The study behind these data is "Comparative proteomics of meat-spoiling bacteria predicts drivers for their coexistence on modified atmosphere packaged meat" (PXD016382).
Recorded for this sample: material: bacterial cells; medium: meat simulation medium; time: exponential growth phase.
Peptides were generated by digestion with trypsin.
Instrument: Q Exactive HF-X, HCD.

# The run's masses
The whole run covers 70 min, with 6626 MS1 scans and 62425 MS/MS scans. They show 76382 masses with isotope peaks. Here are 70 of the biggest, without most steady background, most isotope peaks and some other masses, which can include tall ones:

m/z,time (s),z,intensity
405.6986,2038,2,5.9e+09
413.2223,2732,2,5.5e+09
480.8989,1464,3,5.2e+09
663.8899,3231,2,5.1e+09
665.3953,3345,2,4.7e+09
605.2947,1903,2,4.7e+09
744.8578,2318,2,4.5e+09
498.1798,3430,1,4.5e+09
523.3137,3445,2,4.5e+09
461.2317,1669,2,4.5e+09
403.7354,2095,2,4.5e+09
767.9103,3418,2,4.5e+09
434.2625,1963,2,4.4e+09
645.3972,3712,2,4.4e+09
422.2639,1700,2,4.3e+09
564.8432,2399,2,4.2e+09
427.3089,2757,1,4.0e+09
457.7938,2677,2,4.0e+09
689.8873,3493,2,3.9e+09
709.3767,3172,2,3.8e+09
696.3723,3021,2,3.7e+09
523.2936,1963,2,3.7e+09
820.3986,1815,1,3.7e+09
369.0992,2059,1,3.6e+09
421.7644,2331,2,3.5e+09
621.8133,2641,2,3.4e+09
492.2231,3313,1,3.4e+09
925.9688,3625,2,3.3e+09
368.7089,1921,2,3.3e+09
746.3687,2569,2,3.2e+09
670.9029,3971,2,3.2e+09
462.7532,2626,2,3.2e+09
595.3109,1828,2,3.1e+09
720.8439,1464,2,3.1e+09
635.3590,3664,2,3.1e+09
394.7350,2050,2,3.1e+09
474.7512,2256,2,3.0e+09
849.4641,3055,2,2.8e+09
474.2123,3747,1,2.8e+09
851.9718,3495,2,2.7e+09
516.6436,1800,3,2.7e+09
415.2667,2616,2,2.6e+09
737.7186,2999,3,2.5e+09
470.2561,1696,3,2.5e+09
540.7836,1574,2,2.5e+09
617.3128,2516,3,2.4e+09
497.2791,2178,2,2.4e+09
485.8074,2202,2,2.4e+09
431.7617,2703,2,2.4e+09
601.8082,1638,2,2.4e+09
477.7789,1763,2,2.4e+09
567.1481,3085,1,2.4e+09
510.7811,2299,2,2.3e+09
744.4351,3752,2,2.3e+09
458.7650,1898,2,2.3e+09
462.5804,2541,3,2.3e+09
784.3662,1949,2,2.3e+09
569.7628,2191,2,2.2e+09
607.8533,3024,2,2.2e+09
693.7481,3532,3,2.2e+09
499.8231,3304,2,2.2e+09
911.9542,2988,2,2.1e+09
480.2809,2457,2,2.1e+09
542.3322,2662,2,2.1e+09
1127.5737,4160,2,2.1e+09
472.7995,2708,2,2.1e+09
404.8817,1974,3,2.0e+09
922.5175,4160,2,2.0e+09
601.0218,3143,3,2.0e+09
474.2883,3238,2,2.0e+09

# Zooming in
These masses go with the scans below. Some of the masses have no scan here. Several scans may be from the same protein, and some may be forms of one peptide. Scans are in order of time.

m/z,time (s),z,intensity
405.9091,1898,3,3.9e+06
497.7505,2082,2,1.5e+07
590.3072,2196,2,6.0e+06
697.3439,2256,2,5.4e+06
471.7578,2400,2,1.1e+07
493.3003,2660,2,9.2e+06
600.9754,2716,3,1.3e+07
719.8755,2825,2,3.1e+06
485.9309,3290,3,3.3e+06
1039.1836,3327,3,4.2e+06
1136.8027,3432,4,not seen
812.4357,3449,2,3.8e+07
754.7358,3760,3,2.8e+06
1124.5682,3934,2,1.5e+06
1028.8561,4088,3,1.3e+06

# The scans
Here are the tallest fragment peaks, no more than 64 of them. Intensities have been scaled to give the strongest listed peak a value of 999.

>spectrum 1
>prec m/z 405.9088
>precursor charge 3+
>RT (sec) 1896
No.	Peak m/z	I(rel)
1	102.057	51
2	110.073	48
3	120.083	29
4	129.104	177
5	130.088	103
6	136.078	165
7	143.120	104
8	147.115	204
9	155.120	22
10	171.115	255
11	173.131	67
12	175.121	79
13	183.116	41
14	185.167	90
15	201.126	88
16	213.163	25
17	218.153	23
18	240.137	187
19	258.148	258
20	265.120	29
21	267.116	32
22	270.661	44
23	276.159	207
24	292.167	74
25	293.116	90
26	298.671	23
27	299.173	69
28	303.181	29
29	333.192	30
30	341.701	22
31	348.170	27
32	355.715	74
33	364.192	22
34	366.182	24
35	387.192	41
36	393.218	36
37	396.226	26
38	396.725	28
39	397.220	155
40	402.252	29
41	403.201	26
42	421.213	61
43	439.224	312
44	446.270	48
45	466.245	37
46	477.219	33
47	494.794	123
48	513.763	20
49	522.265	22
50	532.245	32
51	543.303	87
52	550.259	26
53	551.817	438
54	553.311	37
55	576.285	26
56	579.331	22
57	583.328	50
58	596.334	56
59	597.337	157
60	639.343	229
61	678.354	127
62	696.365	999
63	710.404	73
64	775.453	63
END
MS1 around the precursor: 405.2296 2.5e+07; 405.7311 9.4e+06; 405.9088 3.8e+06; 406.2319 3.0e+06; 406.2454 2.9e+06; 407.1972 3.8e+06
Best candidate: INGRPVLYQR (prob. 95%)
Protein: Sigma 54-interacting transcriptional regulator (RAK27_08320, A0AAW9JYE9)
Fragment ions: y9 2+ = 551.817; imm. Y = 136.078; y8 2+ = 494.794; y9-NH3 2+ = 543.303; y1 = 175.121; y6 = 775.453; y3 = 466.245; y2 = 303.181; y4 = 579.331

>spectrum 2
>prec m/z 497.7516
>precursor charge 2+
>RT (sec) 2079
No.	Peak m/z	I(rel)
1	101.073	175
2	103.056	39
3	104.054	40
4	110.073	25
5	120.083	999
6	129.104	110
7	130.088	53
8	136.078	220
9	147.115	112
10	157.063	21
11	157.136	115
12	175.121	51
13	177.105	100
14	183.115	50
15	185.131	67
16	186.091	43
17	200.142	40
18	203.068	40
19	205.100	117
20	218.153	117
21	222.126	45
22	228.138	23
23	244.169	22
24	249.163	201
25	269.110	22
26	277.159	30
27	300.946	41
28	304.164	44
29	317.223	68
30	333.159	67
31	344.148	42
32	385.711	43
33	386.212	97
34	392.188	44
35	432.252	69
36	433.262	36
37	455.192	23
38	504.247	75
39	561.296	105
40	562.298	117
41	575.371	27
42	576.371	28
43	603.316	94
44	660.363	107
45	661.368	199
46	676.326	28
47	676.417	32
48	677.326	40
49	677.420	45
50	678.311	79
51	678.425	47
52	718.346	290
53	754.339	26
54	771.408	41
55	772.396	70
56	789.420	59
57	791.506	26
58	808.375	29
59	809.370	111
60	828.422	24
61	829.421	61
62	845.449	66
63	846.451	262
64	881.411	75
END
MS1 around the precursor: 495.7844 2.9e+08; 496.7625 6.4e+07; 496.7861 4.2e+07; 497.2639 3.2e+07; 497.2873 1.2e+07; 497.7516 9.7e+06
Best candidate: LYDVAEER (prob. 99%)
Protein: Sigma 54-interacting transcriptional regulator (RAK27_08320, A0AAW9JYE9)
Fragment ions: y6 = 718.346; imm. Y = 136.078; a2 = 249.163; b5 = 562.298; y5 = 603.316; y7 = 881.411; y4 = 504.247; y1 = 175.121; y2 = 304.164; b3 = 392.188; b2 = 277.159
Likely also present: FGQVEDVAK/2 at m/z 496.76, with y1 = 147.115; b2 = 205.100; y2 = 218.153; y3 = 317.223; b3 = 333.159; y4 = 432.252; y5 = 561.296; y6 = 660.363; y8 = 845.449

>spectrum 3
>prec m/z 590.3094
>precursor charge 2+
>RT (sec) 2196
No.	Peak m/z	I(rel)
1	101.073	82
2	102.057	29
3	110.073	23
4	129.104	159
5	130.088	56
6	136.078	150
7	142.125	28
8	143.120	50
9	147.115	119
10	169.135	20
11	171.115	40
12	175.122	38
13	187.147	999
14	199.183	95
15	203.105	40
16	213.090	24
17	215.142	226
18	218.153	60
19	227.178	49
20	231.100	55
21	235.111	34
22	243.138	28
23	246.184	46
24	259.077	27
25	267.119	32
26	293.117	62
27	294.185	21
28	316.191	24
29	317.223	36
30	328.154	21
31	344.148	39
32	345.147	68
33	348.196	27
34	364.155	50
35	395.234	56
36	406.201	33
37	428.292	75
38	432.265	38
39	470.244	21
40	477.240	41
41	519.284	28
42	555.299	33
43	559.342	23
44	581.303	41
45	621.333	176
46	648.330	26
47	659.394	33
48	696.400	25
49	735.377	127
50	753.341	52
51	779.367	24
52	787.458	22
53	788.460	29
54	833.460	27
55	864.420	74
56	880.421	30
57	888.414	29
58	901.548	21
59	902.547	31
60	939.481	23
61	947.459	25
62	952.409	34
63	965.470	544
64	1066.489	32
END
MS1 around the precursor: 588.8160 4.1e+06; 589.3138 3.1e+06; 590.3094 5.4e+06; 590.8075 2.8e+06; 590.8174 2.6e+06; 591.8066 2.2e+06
Best candidate: TITENPETFK (prob. 99%)
Protein: Sigma 54-interacting transcriptional regulator (RAK27_08320, A0AAW9JYE9)
Fragment ions: a2 = 187.147; y8 = 965.470; b2 = 215.142; y5 = 621.333; y1-H2O = 129.104; y6 = 735.377; y1 = 147.115; y7 = 864.420; TEN internal = 345.147; y3 = 395.234; y1-NH3 = 130.088; TE internal = 231.100; p-H2O 2+ = 581.303; TE-CO internal = 203.105; imm. E = 102.057; y8-H2O = 947.459; b3 = 316.191; TE-H2O internal = 213.090; y2 = 294.185; PET internal = 328.154

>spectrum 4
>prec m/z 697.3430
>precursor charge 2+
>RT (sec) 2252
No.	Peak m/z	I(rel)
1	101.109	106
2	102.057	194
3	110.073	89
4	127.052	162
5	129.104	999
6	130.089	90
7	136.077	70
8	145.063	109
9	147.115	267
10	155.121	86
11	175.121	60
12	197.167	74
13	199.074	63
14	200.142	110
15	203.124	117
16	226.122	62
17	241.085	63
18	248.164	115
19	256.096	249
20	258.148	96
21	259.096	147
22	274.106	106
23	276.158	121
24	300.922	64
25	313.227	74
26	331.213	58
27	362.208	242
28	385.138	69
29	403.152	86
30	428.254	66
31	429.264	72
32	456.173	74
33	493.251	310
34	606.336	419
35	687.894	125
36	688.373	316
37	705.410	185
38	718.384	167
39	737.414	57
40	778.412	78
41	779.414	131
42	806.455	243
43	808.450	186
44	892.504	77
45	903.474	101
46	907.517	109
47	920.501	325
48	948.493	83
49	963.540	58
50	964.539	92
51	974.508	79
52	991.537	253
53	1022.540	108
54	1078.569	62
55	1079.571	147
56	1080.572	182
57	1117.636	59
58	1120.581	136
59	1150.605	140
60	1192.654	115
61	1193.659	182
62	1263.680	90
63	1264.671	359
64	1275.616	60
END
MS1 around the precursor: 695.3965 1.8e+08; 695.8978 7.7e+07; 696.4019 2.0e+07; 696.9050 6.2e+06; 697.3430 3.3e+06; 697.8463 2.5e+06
Best candidate: GSEEANTVLMNTK (prob. 99%)
Protein: Glycoside hydrolase family 73 protein (RAK27_00975, A0AAW9JPG3)
Fragment ions: y1-H2O = 129.104; y5 = 606.336; y8 = 920.501; y6-NH3 = 688.373; y4 = 493.251; y1 = 147.115; y9 = 991.537; b3-H2O = 256.096; y7 = 806.455; y3 = 362.208; imm. E = 102.057; y6 = 705.410; b2-H2O = 127.052; EE internal = 259.096; y10 = 1120.581; y2 = 248.164; b2 = 145.063; imm. K = 101.109; b3 = 274.106; y8-NH3 = 903.474; y1-NH3 = 130.089; b4 = 403.152; y9-NH3 = 974.508; b4-H2O = 385.138; NTVL internal = 428.254; EE-H2O internal = 241.085

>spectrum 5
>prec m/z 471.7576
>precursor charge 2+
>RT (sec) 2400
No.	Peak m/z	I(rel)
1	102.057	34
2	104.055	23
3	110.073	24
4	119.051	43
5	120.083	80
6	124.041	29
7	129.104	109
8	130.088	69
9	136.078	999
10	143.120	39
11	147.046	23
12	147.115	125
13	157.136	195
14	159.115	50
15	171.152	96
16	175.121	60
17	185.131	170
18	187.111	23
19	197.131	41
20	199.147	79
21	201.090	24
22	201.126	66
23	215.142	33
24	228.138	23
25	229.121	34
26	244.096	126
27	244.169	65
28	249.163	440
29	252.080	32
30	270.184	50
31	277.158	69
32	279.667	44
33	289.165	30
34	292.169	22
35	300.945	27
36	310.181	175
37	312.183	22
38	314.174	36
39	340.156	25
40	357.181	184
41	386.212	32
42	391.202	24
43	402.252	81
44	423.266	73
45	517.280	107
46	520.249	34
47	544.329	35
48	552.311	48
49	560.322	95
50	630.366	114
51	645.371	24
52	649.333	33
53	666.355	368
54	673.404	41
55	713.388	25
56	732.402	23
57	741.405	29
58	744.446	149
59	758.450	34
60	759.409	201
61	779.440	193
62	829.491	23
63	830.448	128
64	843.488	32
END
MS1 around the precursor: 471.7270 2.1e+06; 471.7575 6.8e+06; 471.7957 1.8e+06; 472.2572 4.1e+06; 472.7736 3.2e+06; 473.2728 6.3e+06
Best candidate: YLNELYK (prob. 99%)
Protein: Sigma 54-interacting transcriptional regulator (RAK27_08320, A0AAW9JYE9)
Fragment ions: imm. Y = 136.078; a2 = 249.163; y5 = 666.355; y6 = 779.440; LNE internal = 357.181; y2 = 310.181; NE internal = 244.096; y1 = 147.115; y1-H2O = 129.104; y3 = 423.266; b2 = 277.158; y1-NH3 = 130.088; y4 = 552.311; imm. E = 102.057; b4 = 520.249; y5-NH3 = 649.333; b3 = 391.202; LN internal = 228.138; y2-H2O = 292.169
Likely also present: LAEIDINR/2 at m/z 472.27, with y1 = 175.121; b2 = 185.131; y2 = 289.165; b3 = 314.174; y3 = 402.252; y4 = 517.280; y5 = 630.366; y6 = 759.409; y7 = 830.448

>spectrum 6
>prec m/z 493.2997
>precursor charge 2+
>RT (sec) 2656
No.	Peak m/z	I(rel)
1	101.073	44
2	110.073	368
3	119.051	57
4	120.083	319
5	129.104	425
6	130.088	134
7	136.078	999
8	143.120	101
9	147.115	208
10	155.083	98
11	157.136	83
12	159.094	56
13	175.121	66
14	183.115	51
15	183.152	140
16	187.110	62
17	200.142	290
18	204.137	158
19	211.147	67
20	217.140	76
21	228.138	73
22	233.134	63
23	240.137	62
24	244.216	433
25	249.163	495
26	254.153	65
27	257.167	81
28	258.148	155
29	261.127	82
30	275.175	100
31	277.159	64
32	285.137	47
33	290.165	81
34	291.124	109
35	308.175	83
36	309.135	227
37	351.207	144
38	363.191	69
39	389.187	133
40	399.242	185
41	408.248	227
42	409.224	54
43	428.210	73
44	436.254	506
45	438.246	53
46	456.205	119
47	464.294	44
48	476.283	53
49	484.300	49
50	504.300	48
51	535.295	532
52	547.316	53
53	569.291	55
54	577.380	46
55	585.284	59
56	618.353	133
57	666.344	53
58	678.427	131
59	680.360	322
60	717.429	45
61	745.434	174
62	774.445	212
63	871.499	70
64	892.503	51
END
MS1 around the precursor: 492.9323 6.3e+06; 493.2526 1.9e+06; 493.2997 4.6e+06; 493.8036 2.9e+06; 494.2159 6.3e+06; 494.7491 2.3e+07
Best candidate: GLHTIIFGK (prob. 99%)
Protein: Sigma 54-interacting transcriptional regulator (RAK27_08320, A0AAW9JYE9)
Fragment ions: y1-H2O = 129.104; imm. H = 110.073; imm. F = 120.083; y7 2+ = 408.248; y1 = 147.115; y7-H2O 2+ = 399.242; y2 = 204.137; y3 = 351.207; y1-NH3 = 130.088; y6 = 678.427; a2 = 143.120; b3 = 308.175; b3-H2O = 290.165; y2-NH3 = 187.110; b4 = 409.224; p-H2O 2+ = 484.300; b5-H2O = 504.300; y5 = 577.380; y4 = 464.294
Likely also present: YIGNHFPIPYQK/3 at m/z 492.93, with y2 = 275.175; b2 = 277.159; y4 = 535.295; b5 = 585.284; y6 = 745.434; y7 = 892.503

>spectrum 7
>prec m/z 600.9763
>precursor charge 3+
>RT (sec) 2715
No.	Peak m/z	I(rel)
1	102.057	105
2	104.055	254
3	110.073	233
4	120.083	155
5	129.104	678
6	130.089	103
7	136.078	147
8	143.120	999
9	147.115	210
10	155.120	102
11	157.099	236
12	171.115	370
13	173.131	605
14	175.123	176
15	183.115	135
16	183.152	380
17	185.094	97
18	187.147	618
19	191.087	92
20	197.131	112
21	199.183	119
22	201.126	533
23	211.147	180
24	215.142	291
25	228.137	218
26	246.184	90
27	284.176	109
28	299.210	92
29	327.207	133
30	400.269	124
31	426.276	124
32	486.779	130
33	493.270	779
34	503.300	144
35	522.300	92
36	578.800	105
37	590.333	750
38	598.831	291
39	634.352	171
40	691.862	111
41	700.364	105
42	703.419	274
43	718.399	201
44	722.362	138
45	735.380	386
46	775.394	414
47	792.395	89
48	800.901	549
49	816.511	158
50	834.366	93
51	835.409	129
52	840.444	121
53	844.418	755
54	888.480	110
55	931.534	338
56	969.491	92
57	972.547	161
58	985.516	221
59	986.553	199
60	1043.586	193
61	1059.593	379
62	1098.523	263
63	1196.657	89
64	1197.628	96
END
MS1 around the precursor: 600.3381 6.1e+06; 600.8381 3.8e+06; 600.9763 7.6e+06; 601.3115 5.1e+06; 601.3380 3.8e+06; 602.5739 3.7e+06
Best candidate: LSMSDAHQDLISSQLR (prob. 99%)
Protein: Sigma 54-interacting transcriptional regulator (RAK27_08320, A0AAW9JYE9)
Fragment ions: y15 2+ = 844.418; y5 = 590.333; a2 = 173.131; y14 2+ = 800.901; b2 = 201.126; y13 2+ = 735.380; y9 = 1059.593; y8 = 931.534; y10 2+ = 598.831; y6 = 703.419; imm. M = 104.055; imm. H = 110.073; y1 = 175.123; y11 2+ = 634.352; y7 = 816.511; y4 = 503.300; b2-H2O = 183.115; y15-H2O 2+ = 835.409; y12 2+ = 691.862; y10 = 1196.657; y14-NH3 2+ = 792.395

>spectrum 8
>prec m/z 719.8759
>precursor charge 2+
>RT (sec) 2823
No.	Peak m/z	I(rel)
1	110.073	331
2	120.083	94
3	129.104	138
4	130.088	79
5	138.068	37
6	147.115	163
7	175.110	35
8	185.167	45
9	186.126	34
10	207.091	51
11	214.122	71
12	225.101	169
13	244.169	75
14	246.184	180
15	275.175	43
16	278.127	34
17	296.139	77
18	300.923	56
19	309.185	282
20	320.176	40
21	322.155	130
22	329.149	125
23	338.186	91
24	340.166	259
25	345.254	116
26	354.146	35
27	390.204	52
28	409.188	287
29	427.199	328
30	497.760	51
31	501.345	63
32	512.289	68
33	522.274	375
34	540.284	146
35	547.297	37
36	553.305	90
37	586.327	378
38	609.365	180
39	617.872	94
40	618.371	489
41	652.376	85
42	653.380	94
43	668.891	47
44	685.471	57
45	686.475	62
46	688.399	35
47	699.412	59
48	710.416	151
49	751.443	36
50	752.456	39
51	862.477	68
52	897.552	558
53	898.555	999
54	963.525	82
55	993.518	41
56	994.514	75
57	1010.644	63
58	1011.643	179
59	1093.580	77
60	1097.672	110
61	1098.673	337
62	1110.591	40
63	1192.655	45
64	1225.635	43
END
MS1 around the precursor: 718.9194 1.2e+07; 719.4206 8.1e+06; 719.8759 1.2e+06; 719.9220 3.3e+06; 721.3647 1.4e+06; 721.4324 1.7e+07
Best candidate: VNDFTYIPVDQK (prob. 90%)
Protein: Sigma 54-interacting transcriptional regulator (RAK27_08320, A0AAW9JYE9)
Fragment ions: y5 = 586.327; y1 = 147.115; y1-H2O = 129.104; b3 = 329.149; imm. F = 120.083; y8 = 963.525; y1-NH3 = 130.088; y9-NH3 = 1093.580; b2 = 214.122; y7 = 862.477; y6 = 699.412; y3 = 390.204; y2 = 275.175; y10 = 1225.635; y9 = 1110.591; a2 = 186.126
Likely also present: TTHSIPDALGVVVK/2 at m/z 718.92, with y2 = 246.184; b3 = 340.166; y3 = 345.254; b4 = 427.199; y5 = 501.345; b5 = 540.284; y7 = 685.471; y9 = 897.552; b10 = 993.518; y10 = 1010.644; y11 = 1097.672

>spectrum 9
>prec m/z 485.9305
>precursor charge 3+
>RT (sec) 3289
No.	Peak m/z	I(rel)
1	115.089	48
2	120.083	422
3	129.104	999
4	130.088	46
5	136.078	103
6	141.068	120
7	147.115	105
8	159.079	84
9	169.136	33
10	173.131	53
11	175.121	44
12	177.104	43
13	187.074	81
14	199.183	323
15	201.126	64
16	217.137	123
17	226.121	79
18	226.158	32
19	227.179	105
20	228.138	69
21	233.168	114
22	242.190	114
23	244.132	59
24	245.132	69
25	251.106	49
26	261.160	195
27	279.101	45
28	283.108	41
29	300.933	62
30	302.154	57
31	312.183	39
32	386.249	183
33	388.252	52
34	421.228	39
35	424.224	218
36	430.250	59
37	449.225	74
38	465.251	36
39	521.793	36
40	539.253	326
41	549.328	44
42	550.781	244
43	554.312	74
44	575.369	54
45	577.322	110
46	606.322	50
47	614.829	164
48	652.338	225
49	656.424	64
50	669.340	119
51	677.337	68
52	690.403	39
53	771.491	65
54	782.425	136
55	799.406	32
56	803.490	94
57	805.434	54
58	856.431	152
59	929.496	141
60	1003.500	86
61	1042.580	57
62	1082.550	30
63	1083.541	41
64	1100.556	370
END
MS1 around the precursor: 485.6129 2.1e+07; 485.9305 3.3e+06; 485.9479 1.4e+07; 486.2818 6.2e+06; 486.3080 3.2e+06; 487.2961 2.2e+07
Best candidate: ADGGILFLDEIHR (prob. 99%)
Protein: Sigma 54-interacting transcriptional regulator (RAK27_08320, A0AAW9JYE9)
Fragment ions: imm. F = 120.083; y7 = 929.496; y6 = 782.425; y5 = 669.340; a2 = 159.079; b2 = 187.074; y4 = 554.312; y8 = 1042.580; y1 = 175.121; b4-H2O = 283.108; y2 = 312.183; y7 2+ = 465.251; y8 2+ = 521.793

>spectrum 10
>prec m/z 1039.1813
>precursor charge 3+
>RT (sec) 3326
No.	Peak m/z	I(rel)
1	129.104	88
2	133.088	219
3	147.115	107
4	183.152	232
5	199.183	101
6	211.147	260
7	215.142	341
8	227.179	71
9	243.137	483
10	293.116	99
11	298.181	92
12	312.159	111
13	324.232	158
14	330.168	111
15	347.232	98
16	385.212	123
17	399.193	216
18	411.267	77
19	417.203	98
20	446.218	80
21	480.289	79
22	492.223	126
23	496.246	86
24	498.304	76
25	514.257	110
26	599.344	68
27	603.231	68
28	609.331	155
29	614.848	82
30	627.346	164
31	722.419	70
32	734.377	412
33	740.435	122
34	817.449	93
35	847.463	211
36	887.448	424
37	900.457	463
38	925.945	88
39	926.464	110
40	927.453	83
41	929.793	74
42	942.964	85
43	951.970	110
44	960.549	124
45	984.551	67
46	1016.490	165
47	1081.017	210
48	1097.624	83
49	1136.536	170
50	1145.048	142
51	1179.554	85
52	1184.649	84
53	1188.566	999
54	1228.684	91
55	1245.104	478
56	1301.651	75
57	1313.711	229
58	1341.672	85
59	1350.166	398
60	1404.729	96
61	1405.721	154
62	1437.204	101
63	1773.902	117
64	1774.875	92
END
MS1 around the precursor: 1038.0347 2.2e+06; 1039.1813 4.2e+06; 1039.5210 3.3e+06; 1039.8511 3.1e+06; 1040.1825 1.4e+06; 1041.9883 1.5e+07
Best candidate: LESSPIISQEEEPEESFSHLIGSNESLK (prob. 99%)
Protein: Sigma 54-interacting transcriptional regulator (RAK27_08320, A0AAW9JYE9)
Fragment ions: y21 2+ = 1188.566; b2 = 243.137; y22 2+ = 1245.104; y16 2+ = 887.448; y7 = 734.377; y24 2+ = 1350.166; a2 = 215.142; PI internal = 211.147; PI-CO internal = 183.152; y12-H2O = 1313.711; b4-H2O = 399.193; y8 = 847.463; y19 2+ = 1081.017; y20-NH3 2+ = 1136.536; y18 2+ = 1016.490; b6 = 627.346; PII internal = 324.232; b6-H2O = 609.331; y20 2+ = 1145.048; y9 = 960.549; SSPI internal = 385.212; b7 = 740.435; y16 = 1773.902; b3-H2O = 312.159; b3 = 330.168; b5 = 514.257; y17 2+ = 951.970; y1 = 147.115; II-CO internal = 199.183; y26 2+ = 1437.204; b4 = 417.203; y3 = 347.232; SPI internal = 298.181; y1-H2O = 129.104; b5-H2O = 496.246; y21-H2O 2+ = 1179.554; y17-H2O 2+ = 942.964; y24-NH3 2+ = 1341.672; y11 = 1184.649; y10 = 1097.624; SPII internal = 411.267; y23 2+ = 1301.651; II internal = 227.179; b7-H2O = 722.419; a6 = 599.344

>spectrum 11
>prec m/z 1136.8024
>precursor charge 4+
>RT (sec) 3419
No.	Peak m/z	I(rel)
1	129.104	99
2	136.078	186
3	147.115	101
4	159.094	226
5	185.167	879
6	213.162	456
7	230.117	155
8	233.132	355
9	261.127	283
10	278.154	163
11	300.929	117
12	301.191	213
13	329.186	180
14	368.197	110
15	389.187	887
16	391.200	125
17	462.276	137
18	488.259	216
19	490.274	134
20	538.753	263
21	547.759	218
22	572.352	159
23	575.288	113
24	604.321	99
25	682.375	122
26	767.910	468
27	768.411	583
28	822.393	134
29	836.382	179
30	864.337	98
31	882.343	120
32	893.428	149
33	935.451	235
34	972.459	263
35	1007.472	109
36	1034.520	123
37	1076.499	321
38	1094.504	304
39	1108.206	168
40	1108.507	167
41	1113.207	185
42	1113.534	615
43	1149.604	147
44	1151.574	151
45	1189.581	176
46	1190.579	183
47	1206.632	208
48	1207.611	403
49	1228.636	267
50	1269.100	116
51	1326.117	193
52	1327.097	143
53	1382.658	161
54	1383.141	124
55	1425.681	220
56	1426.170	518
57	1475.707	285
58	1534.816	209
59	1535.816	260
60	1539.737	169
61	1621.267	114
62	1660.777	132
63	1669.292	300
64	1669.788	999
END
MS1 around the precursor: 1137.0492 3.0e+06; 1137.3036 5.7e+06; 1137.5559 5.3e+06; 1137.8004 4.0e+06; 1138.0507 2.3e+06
Best candidate: unknown

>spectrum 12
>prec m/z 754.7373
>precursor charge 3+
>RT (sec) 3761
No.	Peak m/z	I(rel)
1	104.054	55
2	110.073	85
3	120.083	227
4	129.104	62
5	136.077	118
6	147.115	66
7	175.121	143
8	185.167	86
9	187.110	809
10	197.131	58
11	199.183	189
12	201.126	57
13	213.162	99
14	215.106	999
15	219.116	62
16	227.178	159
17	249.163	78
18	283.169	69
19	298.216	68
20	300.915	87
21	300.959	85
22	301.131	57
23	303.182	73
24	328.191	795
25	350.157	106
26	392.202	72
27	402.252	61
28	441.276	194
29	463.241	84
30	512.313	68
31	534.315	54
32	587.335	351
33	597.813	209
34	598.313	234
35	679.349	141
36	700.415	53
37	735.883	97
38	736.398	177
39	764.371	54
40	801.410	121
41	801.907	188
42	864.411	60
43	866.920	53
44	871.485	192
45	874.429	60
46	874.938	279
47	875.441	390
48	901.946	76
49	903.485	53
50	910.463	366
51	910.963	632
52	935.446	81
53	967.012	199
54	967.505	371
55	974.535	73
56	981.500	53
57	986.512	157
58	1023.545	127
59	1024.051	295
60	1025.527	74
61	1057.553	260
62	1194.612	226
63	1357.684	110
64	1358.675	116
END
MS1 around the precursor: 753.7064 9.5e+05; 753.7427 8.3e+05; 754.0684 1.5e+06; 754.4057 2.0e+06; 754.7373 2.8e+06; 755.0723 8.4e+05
Best candidate: DVLLAFMLYHADGNIGQVQR via the M+2 peak (prob. 99%)
Protein: Sigma 54-interacting transcriptional regulator (RAK27_08320, A0AAW9JYE9)
Fragment ions: b2 = 215.106; a2 = 187.110; b3 = 328.191; y16 2+ isotope = 910.963; y15 2+ isotope = 875.441; y17 2+ isotope = 967.505; y16 2+ = 910.463; y5 = 587.335; y18 2+ isotope = 1024.051; y15 2+ = 874.938; y10 = 1057.553; y11 2+ isotope = 598.313; imm. F = 120.083; y11 = 1194.612; y11 2+ = 597.813; y17 2+ = 967.012; b4 = 441.276; y8 = 871.485; LL-CO internal = 199.183; y14 2+ isotope = 801.907; LL internal = 227.178; y9 = 986.512; y1 = 175.121; y12 2+ = 679.349; y18 2+ = 1023.545; y14 2+ = 801.410; imm. Y = 136.077; y12 = 1357.684; AFM internal = 350.157; VL internal = 213.162; y13 2+ = 735.883; VL-CO internal = 185.167; imm. H = 110.073; LAFM internal = 463.241; y16-NH3 2+ = 901.946; y2 = 303.182; FML internal = 392.202; b5 = 512.313; LLA internal = 298.216; AF internal = 219.116; y3 = 402.252; YH internal = 301.131; imm. M = 104.054; y6 = 700.415

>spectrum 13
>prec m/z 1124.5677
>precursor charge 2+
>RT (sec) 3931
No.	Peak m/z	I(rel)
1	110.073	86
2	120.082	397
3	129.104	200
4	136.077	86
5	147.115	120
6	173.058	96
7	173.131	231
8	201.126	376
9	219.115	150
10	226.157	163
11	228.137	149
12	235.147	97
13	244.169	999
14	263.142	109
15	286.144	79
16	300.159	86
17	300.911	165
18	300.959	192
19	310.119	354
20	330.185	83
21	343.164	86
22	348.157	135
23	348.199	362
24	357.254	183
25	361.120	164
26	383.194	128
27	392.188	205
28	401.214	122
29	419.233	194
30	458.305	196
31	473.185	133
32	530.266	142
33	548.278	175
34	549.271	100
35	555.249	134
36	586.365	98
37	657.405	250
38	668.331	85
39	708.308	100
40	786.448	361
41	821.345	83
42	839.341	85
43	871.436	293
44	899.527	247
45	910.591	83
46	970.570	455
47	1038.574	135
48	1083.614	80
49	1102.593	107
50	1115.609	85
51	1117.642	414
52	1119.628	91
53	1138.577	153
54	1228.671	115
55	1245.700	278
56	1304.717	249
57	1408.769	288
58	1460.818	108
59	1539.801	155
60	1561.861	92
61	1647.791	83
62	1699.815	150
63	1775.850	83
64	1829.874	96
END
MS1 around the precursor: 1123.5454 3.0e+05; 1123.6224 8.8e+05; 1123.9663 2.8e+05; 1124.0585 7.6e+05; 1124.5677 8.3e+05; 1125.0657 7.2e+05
Best candidate: SLFAEC(cam)MYQFAIEAQTLPK via the M+1 peak (prob. 99%)
Protein: Sigma 54-interacting transcriptional regulator (RAK27_08320, A0AAW9JYE9)
Fragment ions: y2 = 244.169; y9 = 970.570; y10 = 1117.642; imm. F = 120.082; b2 = 201.126; b3 = 348.199; y7 = 786.448; y12 = 1408.769; y11 = 1245.700; y6 = 657.405; y8 = 899.527; a2 = 173.131; y1-H2O = 129.104; y4 = 458.305; b4 = 419.233; y3 = 357.254; b5 = 548.278; AEC(cam) internal = 361.120; y2-H2O = 226.157; y13 = 1539.801; y14 = 1699.815; FA internal = 219.115; b5-H2O = 530.266; FAE internal = 348.157; y1 = 147.115; y11-NH3 = 1228.671; b6 = 708.308; y5 = 586.365; imm. Y = 136.077; b7 = 839.341; b7-H2O = 821.345; b3-H2O = 330.185

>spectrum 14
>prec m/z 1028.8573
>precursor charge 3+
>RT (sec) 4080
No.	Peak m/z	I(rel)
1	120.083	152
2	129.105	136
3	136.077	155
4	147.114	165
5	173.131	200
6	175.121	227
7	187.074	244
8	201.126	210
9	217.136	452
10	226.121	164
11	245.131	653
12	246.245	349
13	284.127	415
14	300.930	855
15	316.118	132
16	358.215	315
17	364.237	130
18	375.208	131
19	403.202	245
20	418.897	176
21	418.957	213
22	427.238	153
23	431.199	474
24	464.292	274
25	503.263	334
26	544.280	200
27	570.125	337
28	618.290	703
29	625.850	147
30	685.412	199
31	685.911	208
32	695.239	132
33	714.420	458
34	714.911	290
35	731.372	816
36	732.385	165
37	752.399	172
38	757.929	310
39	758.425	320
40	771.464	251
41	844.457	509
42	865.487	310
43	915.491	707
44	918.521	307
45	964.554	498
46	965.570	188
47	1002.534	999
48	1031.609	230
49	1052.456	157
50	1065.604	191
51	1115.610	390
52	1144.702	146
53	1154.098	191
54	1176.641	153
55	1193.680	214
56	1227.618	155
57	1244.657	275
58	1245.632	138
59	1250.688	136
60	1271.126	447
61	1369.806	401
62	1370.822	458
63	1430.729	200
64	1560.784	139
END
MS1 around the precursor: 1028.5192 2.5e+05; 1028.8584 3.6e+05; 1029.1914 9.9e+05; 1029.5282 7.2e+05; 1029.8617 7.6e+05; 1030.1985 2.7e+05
Best candidate: DAPFISFNC(cam)ADYAQN(deam)PQLLFGHIFGIK (prob. 50%) or DAPFISFN(deam)C(cam)ADYAQNPQLLFGHIFGIK (prob. 20%) or DAPFISFNC(cam)ADYAQ(deam)NPQLLFGHIFGIK (prob. 10%) or DAPFISFNC(cam)ADYAQNPQLLFGHIFGIK via the M+1 peak (prob. 10%)
Either deamidation, or the instrument picked a heavier isotope.
Protein: Sigma 54-interacting transcriptional regulator (RAK27_08320, A0AAW9JYE9)
Fragment ions for the first candidate: y16-NH3 2+ = 915.491; b4 = 431.199; y6 = 714.420; y22 2+ = 1271.126; b3 = 284.127; y12 = 1369.806; PFI internal = 358.215; y8 = 918.521; y4 = 464.292; y7 = 771.464; a4 = 403.202; b2 = 187.074; y9 = 1031.609; y12 2+ isotope = 685.911; b5 = 544.280; y12 2+ = 685.412; y20 2+ = 1154.098; y1 = 147.114; b9 = 1052.456; y21 2+ = 1227.618; imm. Y = 136.077; imm. F = 120.083; y10 = 1144.702; y1-H2O = 129.105

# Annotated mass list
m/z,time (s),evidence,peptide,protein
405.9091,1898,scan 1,INGRPVLYQR,Sigma 54-interacting transcriptional regulator (A0AAW9JYE9)
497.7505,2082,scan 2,LYDVAEER,Sigma 54-interacting transcriptional regulator (A0AAW9JYE9)
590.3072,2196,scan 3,TITENPETFK,Sigma 54-interacting transcriptional regulator (A0AAW9JYE9)
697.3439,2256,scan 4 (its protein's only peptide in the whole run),GSEEANTVLMNTK,Glycoside hydrolase family 73 protein (A0AAW9JPG3) (rests on one peptide)
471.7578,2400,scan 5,YLNELYK,Sigma 54-interacting transcriptional regulator (A0AAW9JYE9)
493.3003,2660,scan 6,GLHTIIFGK,Sigma 54-interacting transcriptional regulator (A0AAW9JYE9)
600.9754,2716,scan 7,LSMSDAHQDLISSQLR,Sigma 54-interacting transcriptional regulator (A0AAW9JYE9)
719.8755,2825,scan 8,VNDFTYIPVDQK,Sigma 54-interacting transcriptional regulator (A0AAW9JYE9)
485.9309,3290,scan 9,ADGGILFLDEIHR,Sigma 54-interacting transcriptional regulator (A0AAW9JYE9)
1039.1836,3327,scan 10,LESSPIISQEEEPEESFSHLIGSNESLK,Sigma 54-interacting transcriptional regulator (A0AAW9JYE9)
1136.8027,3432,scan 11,not assigned,-
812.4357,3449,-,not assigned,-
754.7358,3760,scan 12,DVLLAFMLYHADGNIGQVQR via the M+2 peak,Sigma 54-interacting transcriptional regulator (A0AAW9JYE9)
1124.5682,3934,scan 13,SLFAEC(cam)MYQFAIEAQTLPK via the M+1 peak,Sigma 54-interacting transcriptional regulator (A0AAW9JYE9)
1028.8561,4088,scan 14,DAPFISFNC(cam)ADYAQN(deam)PQLLFGHIFGIK (uncertain),Sigma 54-interacting transcriptional regulator (A0AAW9JYE9)

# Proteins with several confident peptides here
- Scans 1, 2, 3, 5, 6, 7, 8, 9, 10, 12, 13 and 14: 12 peptides of Sigma 54-interacting transcriptional regulator (RAK27_08320, A0AAW9JYE9). These scans cover residues 20-26, 33-70, 86-94, 100-145, 163-175, 269-288, 342-353, 407-422, 428-435 and 575-584 of its 880 residues.